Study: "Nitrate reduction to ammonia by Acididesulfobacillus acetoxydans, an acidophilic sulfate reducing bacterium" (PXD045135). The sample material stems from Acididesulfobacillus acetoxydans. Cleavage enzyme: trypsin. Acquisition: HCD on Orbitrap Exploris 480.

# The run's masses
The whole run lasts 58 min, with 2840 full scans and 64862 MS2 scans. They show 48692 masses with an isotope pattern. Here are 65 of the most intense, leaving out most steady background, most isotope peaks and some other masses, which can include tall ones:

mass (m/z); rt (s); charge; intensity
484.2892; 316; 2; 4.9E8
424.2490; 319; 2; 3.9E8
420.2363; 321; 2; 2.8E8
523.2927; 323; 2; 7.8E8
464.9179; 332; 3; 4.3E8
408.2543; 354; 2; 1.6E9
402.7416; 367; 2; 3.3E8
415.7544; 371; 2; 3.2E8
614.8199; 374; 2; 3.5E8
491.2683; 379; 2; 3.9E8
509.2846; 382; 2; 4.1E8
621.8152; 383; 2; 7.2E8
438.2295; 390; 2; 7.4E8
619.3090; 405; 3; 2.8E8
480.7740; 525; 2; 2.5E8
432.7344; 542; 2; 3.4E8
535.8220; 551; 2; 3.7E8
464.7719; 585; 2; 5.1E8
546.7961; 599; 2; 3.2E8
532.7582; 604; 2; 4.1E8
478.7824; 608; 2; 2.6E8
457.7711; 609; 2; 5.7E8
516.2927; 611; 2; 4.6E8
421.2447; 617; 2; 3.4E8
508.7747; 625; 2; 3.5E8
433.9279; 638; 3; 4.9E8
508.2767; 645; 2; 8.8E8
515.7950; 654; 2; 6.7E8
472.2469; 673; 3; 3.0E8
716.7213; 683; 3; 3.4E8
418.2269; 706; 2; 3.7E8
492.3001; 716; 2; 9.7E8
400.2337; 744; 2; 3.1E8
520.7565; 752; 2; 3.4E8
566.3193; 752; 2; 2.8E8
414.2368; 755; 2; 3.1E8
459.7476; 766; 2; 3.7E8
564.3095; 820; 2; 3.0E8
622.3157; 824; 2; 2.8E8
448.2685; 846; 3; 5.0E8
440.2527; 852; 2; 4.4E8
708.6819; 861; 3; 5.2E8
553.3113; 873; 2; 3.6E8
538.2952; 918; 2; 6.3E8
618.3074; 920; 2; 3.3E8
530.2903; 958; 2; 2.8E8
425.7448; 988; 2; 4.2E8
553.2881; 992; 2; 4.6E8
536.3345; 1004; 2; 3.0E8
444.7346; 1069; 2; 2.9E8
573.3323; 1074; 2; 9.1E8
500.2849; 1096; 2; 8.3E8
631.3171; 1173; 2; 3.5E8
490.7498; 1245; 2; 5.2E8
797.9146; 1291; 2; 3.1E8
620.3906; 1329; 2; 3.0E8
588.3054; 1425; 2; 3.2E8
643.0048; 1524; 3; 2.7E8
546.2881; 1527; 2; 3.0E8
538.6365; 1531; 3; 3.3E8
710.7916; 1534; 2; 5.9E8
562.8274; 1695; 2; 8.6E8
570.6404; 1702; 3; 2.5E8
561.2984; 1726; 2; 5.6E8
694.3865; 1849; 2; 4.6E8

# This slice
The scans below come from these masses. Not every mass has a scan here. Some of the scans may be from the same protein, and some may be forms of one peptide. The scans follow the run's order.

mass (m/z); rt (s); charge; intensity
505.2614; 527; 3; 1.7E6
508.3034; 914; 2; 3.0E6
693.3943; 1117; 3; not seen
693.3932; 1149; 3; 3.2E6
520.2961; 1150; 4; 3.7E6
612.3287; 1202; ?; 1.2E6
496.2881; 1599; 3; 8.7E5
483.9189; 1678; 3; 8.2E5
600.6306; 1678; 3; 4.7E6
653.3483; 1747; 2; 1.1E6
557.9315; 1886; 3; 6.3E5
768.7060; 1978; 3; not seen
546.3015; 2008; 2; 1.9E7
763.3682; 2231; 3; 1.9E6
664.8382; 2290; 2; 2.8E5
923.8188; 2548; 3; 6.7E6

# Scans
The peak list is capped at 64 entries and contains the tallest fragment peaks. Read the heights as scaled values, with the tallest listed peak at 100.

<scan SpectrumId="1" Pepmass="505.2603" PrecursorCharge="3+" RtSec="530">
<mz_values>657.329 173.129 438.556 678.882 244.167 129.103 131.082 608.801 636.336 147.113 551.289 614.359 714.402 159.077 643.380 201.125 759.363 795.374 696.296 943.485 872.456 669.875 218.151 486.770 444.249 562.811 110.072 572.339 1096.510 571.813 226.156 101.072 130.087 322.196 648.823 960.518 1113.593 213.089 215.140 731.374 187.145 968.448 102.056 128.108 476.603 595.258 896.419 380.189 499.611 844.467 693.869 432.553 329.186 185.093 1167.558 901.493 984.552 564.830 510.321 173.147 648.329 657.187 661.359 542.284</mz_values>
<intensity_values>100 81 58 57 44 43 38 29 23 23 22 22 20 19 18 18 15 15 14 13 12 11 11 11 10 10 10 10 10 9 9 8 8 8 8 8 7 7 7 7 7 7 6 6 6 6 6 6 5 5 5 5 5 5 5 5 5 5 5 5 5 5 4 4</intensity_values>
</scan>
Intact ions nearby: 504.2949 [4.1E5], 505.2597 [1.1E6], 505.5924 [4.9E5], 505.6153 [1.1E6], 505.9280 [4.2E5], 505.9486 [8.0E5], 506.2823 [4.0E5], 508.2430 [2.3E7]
Matched peaks:
mz,ion
101.072,imm. Q
102.056,imm. E
129.103,y1-H2O
130.087,y1-NH3
147.113,y1
173.129,a2
201.125,b2
218.151,y2
329.186,y3-NH3
438.556,y13^3+
486.770,y10^2+
542.284,y11-H2O^2+
551.289,y11^2+
608.801,y12^2+
648.329,y13-H2O^2+
648.823,b13^2+
657.329,y13^2+
844.467,y8
901.493,y9
Likeliest peptide: TVPDEAGAREAAQAK
ID confidence: high
Apparently also in the isolation window: SAEVRESIAKAEPK, charge 3, m/z 505.62; its peaks: b2 159.077, y2 244.167, y4 444.249, y5 572.339, y6 643.380, b7 759.363, b8 872.456, b9 943.485

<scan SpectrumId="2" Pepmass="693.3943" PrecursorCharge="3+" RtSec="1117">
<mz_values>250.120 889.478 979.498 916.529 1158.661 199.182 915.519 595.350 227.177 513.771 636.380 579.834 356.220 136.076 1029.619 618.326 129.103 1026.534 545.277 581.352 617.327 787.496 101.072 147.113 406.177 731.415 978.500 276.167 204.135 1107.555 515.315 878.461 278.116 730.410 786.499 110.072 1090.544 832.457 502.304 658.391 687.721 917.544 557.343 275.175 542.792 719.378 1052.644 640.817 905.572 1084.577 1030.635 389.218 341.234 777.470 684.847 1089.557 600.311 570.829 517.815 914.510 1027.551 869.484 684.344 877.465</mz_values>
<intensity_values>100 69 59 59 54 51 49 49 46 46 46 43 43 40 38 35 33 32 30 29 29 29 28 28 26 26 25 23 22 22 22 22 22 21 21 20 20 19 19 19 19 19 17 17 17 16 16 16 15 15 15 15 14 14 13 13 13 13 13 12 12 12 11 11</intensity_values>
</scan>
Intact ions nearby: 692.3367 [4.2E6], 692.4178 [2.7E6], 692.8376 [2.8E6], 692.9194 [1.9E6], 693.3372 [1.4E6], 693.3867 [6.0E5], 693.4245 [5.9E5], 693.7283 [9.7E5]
Matched peaks:
mz,ion
110.072,imm. H
276.167,y2
341.234,b3
513.771,y9^2+
517.815,b9-H2O^2+
595.350,b10^2+
600.311,y5-H2O
618.326,y5
687.721,parent-NH3^3+
719.378,y6
777.470,b7
832.457,y7
869.484,y15^2+
889.478,y8
905.572,b8
1026.534,y9
1052.644,b9
Likeliest peptide: ALRPLPEKFHGLTNVETR
ID confidence: high
Apparently also in the isolation window: NYQTM[Oxidation]LDLNAGK, charge 2, m/z 692.34; its peaks: y1 147.113, y2 204.135, y3 275.175, b2 278.116, y4 389.218, b3 406.177, y5 502.304, y6 617.327, y9 978.500

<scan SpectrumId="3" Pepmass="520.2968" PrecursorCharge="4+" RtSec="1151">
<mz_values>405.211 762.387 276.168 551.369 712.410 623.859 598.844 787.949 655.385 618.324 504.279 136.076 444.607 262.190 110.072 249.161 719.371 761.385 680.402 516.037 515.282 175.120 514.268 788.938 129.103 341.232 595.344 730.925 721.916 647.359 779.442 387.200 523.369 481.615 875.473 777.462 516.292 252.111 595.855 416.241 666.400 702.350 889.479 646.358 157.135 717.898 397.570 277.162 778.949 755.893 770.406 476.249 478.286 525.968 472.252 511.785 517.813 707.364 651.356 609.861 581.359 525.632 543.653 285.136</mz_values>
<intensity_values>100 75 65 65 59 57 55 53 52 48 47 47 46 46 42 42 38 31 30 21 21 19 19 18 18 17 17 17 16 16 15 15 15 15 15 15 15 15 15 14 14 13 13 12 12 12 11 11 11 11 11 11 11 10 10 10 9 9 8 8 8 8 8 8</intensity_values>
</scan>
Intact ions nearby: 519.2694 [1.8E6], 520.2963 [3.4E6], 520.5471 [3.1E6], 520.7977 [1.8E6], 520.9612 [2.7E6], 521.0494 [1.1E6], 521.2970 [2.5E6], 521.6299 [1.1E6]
The same neutral mass as scan 2, at another charge. Recurring here: that scan's b3, b7, b10^2+, y2, y5, y6 and y8.
Matched peaks:
mz,ion
110.072,imm. H
157.135,a2
175.120,y1
276.168,y2
285.136,internal-FH
341.232,b3
387.200,y3-H2O
405.211,y3
416.241,b11^3+
504.279,y4
516.037,parent-NH3^4+
516.292,parent-NH3^4+ isotope
517.813,b9-H2O^2+
525.632,b14^3+
525.968,b14^3+ isotope
551.369,b5
595.344,b10^2+
618.324,y5
623.859,b11^2+
651.356,y11^2+
680.402,b12^2+
702.350,y6-NH3
707.364,y12-NH3^2+
712.410,internal-PLPEKF
719.371,y6
721.916,b13-H2O^2+
730.925,b13^2+
755.893,y13-NH3^2+
777.462,b7
778.949,b14-H2O^2+
787.949,b14^2+
889.479,y8
Likeliest peptide: ALRPLPEKFHGLTNVETR
ID confidence: high

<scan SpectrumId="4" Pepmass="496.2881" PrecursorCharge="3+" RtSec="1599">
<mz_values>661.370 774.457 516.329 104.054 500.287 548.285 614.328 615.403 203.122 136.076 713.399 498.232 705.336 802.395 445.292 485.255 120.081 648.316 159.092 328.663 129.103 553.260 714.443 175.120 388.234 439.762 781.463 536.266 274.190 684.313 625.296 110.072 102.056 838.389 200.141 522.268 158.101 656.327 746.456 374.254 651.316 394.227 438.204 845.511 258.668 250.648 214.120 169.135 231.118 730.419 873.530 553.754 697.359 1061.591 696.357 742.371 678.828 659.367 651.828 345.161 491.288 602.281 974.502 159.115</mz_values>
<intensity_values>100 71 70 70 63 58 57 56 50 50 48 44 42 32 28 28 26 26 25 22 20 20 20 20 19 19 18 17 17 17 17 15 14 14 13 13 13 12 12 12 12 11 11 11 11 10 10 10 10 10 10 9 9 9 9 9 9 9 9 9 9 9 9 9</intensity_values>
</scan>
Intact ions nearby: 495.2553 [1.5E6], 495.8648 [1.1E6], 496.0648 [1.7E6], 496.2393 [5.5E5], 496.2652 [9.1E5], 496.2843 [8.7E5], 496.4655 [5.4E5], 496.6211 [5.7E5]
Matched peaks:
mz,ion
102.056,imm. E
136.076,imm. Y
175.120,y1
250.648,y4^2+
274.190,y2
500.287,y4
548.285,b4
614.328,y5
661.370,b5
713.399,y6
746.456,a6
774.457,b6
873.530,b7
Likeliest peptide: RYIDLIVNPEVR
ID confidence: high
Apparently also in the isolation window: MVNIAMHGHNPVLSEMVVAAARK, charge 5, m/z 495.87; its peaks: b2 231.118, b3 345.161, y3 374.254, y4 445.292, y5 516.329, y8 845.511, y10 1061.591

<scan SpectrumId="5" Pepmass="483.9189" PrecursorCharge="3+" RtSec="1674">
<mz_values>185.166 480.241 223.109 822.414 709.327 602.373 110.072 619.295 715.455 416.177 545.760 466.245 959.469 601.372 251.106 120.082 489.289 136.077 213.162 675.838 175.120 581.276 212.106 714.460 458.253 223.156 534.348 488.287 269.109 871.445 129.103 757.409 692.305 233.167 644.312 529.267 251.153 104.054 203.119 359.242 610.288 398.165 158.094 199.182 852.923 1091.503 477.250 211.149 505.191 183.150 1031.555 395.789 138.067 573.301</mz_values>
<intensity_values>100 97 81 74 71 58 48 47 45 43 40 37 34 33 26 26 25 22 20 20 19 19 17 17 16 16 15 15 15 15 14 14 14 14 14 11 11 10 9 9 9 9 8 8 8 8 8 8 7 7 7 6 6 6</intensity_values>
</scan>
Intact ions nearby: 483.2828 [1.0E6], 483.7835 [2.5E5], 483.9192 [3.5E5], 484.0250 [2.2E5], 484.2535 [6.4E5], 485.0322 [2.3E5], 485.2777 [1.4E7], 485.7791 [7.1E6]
Matched peaks:
mz,ion
104.054,imm. M
110.072,imm. H
120.082,imm. F
158.094,y1-NH3
175.120,y1
185.166,a2
213.162,b2
223.156,internal-HI-CO
251.153,internal-HI
269.109,internal-MH
416.177,internal-FMH
466.245,y4
480.241,y8^2+
545.760,y9^2+
581.276,y5
610.288,y10-H2O^2+
619.295,y10^2+
675.838,y11^2+
692.305,y6-NH3
709.327,y6
822.414,y7
959.469,y8
Likeliest peptide: VIFMHIQDFSGR
ID confidence: high
Apparently also in the isolation window: SYILEALR, charge 2, m/z 482.78; its peaks: b2 251.106, y3 359.242, y4 488.287, y5 601.372, y6 714.460

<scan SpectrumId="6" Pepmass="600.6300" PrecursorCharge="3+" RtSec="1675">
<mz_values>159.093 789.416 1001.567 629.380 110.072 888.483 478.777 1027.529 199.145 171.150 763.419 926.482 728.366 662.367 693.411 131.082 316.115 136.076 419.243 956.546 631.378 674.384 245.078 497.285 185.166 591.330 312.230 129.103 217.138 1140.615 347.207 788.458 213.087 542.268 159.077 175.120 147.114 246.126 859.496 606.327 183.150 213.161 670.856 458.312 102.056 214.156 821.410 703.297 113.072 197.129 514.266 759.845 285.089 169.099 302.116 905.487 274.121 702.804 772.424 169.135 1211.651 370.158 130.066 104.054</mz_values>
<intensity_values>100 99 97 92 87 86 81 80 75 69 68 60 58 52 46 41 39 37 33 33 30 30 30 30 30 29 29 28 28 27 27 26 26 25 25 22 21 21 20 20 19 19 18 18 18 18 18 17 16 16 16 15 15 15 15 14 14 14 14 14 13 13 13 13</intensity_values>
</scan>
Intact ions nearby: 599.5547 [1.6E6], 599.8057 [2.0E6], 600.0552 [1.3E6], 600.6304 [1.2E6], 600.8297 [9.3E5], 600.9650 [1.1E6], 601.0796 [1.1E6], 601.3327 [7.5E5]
Matched peaks:
mz,ion
102.056,imm. E
104.054,imm. M
129.103,y1-H2O
131.082,a2
136.076,imm. Y
147.114,y1
159.077,b2
159.093,imm. W
316.115,internal-DEA
514.266,y9^2+
591.330,y5
606.327,y11^2+
662.367,y6
670.856,y12^2+
728.366,y13^2+
763.419,y7
821.410,y14^2+
926.482,y8
1027.529,y9
1140.615,y10
1211.651,y11
Likeliest peptide: ASWDEALTYTAGQMKK
ID confidence: high
Apparently also in the isolation window: VVLVDTDIGLR, charge 2, m/z 600.36; its peaks: y1 175.120, b2 199.145, b3 312.230, y4 458.312, y6 674.384, y7 789.416, y8 888.483, y9 1001.567

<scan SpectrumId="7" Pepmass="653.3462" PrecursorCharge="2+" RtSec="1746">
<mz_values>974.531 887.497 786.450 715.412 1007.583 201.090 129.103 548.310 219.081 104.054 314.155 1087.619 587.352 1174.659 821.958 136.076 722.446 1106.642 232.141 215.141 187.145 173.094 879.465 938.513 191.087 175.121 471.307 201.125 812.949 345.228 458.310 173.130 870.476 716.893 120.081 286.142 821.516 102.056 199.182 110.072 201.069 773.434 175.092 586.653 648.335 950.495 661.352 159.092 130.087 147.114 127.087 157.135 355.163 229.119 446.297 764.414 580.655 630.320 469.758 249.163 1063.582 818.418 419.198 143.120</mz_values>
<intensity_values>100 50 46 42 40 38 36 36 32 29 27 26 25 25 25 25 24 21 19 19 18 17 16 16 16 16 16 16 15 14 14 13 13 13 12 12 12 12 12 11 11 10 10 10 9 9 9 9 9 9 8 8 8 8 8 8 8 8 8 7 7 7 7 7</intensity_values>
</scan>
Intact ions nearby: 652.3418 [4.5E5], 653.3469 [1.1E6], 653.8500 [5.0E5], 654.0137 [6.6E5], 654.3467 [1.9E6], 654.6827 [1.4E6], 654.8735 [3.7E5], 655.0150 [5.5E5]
Matched peaks:
mz,ion
102.056,imm. E
104.054,imm. M
173.094,internal-TA
173.130,internal-SL-CO
175.121,y1
191.087,a2
201.069,b2-H2O
201.125,internal-SL
219.081,b2
232.141,y2
314.155,b3-H2O
345.228,y3
419.198,b4
458.310,y4
587.352,y5
715.412,y6
786.450,y7
870.476,y8-NH3
887.497,y8
974.531,y9
1087.619,y10
1174.659,y11
Likeliest peptide: MSLSTAQELLGR
ID confidence: high
Apparently also in the isolation window: AEVGEVYLVVTK, charge 2, m/z 653.87; its peaks: y1 147.114, b2 201.090, y4 446.297, y6 722.446, y7 821.516, y9 1007.583

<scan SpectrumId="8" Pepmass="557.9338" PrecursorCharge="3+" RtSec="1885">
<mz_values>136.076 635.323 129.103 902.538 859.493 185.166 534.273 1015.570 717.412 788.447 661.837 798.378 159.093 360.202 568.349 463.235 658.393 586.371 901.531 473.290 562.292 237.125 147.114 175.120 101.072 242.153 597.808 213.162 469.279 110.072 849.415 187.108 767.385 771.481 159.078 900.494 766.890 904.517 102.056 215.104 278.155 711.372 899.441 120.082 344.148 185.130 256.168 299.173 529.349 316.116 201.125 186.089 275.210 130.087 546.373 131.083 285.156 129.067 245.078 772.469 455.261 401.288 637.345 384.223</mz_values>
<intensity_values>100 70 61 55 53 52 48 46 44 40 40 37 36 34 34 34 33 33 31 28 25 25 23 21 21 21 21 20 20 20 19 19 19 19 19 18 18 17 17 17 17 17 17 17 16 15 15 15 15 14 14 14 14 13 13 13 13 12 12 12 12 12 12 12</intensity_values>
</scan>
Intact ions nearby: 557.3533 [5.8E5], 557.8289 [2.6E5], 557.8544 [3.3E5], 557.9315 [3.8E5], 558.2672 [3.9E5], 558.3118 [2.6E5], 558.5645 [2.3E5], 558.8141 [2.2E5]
Relative to scan 6, the neutral mass is about 128.09 Da lighter. Recurring here: scan 6's b2 and y1. Moved by the same mass: that scan's y5 to 463.235 (y4 here), y6 to 534.273 (y5 here), y7 to 635.323 (y6 here), y8 to 798.378 (y7 here), y9 to 899.441 (y8 here).
Matched peaks:
mz,ion
101.072,imm. Q
102.056,imm. E
129.103,y1-H2O
130.087,y1-NH3
131.083,a2
136.076,imm. Y
147.114,y1
159.078,b2
159.093,imm. W
278.155,y2
316.116,internal-DEA
463.235,y4
534.273,y5
635.323,y6
798.378,y7
899.441,y8
Likeliest peptide: ASWDEALTYTAGQMK
ID confidence: high
Apparently also in the isolation window: VGVAAMLLGAGR, charge 2, m/z 557.83; its peaks: y1 175.120, b3 256.168, y4 360.202, y6 586.371, y7 717.412, y8 788.447, y9 859.493

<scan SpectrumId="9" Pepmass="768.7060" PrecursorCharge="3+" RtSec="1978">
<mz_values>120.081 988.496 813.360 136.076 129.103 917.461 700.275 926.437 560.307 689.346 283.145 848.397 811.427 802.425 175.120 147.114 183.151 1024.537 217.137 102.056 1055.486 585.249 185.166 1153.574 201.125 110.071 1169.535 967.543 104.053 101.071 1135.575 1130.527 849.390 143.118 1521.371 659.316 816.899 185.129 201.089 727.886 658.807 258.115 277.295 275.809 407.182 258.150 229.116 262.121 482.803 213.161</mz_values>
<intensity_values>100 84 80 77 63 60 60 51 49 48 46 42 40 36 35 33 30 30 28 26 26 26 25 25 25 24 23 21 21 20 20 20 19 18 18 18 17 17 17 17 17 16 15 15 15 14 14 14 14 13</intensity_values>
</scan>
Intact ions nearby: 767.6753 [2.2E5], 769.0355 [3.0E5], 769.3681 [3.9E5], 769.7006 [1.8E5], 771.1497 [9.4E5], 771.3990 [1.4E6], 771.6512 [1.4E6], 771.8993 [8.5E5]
Matched peaks:
mz,ion
101.071,imm. Q
102.056,imm. E
104.053,imm. M
110.071,imm. H
120.081,imm. F
129.103,y1-H2O
147.114,y1
262.121,internal-NF
407.182,b7^2+
560.307,y5
585.249,b5
658.807,b11^2+
689.346,y6
700.275,b6
802.425,y7
813.360,b7
917.461,y8
926.437,b8
988.496,y9
1055.486,b9
1135.575,y10
1169.535,b10
Likeliest peptide: THM[Oxidation]AQDIIENFADLEGQEVK
ID confidence: high

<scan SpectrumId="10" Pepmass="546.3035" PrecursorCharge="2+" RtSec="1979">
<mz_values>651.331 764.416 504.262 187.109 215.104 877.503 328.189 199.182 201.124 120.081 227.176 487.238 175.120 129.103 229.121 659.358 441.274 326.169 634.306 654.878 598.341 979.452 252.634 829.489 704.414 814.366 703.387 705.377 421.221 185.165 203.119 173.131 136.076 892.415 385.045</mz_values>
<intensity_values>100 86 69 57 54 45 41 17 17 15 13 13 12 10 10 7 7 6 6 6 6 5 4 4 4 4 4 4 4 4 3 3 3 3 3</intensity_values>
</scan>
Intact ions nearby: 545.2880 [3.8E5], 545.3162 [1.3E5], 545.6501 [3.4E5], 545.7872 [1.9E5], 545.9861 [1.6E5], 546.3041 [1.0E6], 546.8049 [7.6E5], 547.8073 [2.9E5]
Matched peaks:
mz,ion
120.081,imm. F
175.120,y1
187.109,a2
199.182,internal-IL-CO
215.104,b2
227.176,internal-IL
252.634,y4^2+
326.169,y5^2+
328.189,b3
441.274,b4
487.238,y4-NH3
504.262,y4
634.306,y5-NH3
651.331,y5
764.416,y6
877.503,y7
Likeliest peptide: DVILFPTMR
ID confidence: high

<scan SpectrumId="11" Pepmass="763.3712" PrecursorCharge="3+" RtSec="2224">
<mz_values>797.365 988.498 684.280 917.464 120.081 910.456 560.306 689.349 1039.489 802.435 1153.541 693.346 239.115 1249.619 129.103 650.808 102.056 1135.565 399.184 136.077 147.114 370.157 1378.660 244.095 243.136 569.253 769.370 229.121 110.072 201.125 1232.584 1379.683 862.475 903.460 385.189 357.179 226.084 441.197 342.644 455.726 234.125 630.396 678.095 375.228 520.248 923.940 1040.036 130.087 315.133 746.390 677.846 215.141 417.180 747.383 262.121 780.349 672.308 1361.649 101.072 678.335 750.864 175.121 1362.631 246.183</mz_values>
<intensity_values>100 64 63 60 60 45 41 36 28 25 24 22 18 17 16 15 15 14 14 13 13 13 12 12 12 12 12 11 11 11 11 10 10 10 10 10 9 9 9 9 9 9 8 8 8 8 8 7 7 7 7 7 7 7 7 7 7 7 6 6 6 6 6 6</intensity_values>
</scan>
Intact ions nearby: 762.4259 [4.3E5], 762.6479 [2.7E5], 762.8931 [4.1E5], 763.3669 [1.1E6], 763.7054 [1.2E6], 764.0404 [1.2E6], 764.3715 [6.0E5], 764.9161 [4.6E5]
Relative to scan 9, the neutral mass is about 16.00 Da lighter. Recurring here: scan 9's y1, y5, y6, y7, y8, y9 and y10. Shifted by that mass, divided by the ion's charge: scan 9's b5 to 569.253, b6 to 684.280, b7 to 797.365, b7^2+ to 399.184, b9 to 1039.489.
Matched peaks:
mz,ion
101.072,imm. Q
102.056,imm. E
110.072,imm. H
120.081,imm. F
129.103,y1-H2O
130.087,y1-NH3
147.114,y1
201.125,internal-DI-CO
229.121,internal-DI
234.125,internal-NF-CO
239.115,b2
243.136,y4-H2O^2+
244.095,internal-QD
246.183,y2
262.121,internal-NF
315.133,internal-AQD
342.644,b6^2+
357.179,internal-QDI
370.157,b3
375.228,y3
399.184,b7^2+
441.197,b4
455.726,b8^2+
520.248,b9^2+
560.306,y5
569.253,b5
650.808,b11^2+
684.280,b6
689.349,y6
769.370,a7
780.349,b7-NH3
797.365,b7
802.435,y7
910.456,b8
917.464,y8
988.498,y9
1039.489,b9
1135.565,y10
1153.541,b10
1232.584,y11-NH3
1249.619,y11
1361.649,y12-NH3
1378.660,y12
Likeliest peptide: THMAQDIIENFADLEGQEVK
ID confidence: high

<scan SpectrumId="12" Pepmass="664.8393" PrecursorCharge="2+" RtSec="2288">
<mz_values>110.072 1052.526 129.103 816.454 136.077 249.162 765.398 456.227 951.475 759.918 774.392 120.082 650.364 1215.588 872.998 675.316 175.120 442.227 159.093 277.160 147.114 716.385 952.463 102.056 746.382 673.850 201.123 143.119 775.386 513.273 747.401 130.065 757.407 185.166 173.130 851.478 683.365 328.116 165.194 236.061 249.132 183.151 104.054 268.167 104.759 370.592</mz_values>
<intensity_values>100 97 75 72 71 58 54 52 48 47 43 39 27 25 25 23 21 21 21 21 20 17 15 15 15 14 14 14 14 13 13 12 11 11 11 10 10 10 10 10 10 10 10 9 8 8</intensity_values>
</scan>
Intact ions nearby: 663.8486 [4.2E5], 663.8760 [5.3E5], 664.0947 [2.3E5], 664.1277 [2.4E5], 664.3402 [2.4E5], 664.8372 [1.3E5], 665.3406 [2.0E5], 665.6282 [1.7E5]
Matched peaks:
mz,ion
120.082,imm. F
136.077,imm. Y
159.093,imm. W
175.120,y1
249.162,a2
277.160,b2
650.364,y5
765.398,y6
951.475,y7
1052.526,y8
1215.588,y9
Likeliest peptide: IYTWDQLFSR
ID confidence: high

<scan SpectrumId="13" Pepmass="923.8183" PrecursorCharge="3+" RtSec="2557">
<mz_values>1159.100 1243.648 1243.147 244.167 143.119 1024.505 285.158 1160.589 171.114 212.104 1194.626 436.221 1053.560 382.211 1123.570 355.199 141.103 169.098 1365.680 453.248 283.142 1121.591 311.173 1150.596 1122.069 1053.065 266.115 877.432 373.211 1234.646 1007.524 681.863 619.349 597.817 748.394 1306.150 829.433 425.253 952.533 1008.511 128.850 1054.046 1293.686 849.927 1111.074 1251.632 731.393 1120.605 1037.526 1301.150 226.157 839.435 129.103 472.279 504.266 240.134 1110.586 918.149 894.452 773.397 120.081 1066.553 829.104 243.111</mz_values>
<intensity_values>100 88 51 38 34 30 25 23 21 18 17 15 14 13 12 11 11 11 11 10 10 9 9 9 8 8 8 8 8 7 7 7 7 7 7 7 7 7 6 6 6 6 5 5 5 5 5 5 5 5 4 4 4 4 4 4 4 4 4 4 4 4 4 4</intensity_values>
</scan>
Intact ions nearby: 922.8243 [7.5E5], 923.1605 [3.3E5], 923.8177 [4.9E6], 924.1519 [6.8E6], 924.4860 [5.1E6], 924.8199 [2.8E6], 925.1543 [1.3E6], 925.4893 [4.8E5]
Matched peaks:
mz,ion
120.081,imm. F
129.103,y1-H2O
141.103,internal-PA-CO
143.119,a2
169.098,internal-PA
171.114,b2
212.104,internal-NP
226.157,y2-H2O
243.111,internal-NQ
244.167,y2
283.142,internal-NPA
285.158,b3
355.199,y3-H2O
373.211,y3
382.211,b4
425.253,a5
436.221,b5-NH3
453.248,b5
472.279,y4
619.349,y5
748.394,y6
829.104,y22^3+
829.433,y22^3+ isotope
877.432,y7
918.149,parent-NH3^3+
1024.505,y8
1053.065,y18^2+
1053.560,y18^2+ isotope
1123.570,y9
1150.596,y20-NH3^2+
1159.100,y20^2+
1160.589,b12-H2O
1194.626,y21^2+
1243.147,y22^2+
1243.648,y22^2+ isotope
1251.632,y10
1365.680,y11
Likeliest peptide: GLNPAPDATRGQIINQVFEEFVEPK
ID confidence: high

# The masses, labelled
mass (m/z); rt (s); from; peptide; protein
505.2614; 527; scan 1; TVPDEAGAREAAQAK; lysS
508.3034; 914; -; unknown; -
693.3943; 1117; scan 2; ALRPLPEKFHGLTNVETR; lysS
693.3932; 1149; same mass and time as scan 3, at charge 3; ALRPLPEKFHGLTNVETR; lysS
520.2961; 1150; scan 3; ALRPLPEKFHGLTNVETR; lysS
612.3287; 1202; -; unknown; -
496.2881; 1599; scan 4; RYIDLIVNPEVR; lysS
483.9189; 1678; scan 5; VIFMHIQDFSGR; lysS
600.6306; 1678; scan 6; ASWDEALTYTAGQMKK; Molybdopterin oxidoreductase Fe4S4 domain protein (A0A8S0W260)
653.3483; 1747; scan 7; MSLSTAQELLGR; HTH-type transcriptional regulatory protein TyrR (A0A8S0VWR4)
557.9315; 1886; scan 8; ASWDEALTYTAGQMK; Molybdopterin oxidoreductase Fe4S4 domain protein (A0A8S0W260)
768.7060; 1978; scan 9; THM[Oxidation]AQDIIENFADLEGQEVK; lysS
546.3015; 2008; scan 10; DVILFPTMR; lysS
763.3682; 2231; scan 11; THMAQDIIENFADLEGQEVK; lysS
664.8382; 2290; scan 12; IYTWDQLFSR; Molybdopterin oxidoreductase Fe4S4 domain protein (A0A8S0W260)
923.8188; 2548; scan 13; GLNPAPDATRGQIINQVFEEFVEPK; lysS

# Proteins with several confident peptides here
- Scans 1, 2, 3, 4, 5, 9, 10, 11 and 13: 7 peptides of Lysine--tRNA ligase (lysS, A0A8S0W1U6). These scans cover residues 33-52, 66-77, 131-148, 152-163, 325-364 and 475-483 of its 492 residues.
- Scans 6, 8 and 12: 3 peptides of Molybdopterin oxidoreductase Fe4S4 domain protein (DEACI_1011, A0A8S0W260). These scans cover residues 4-13 and 131-146 of its 735 residues.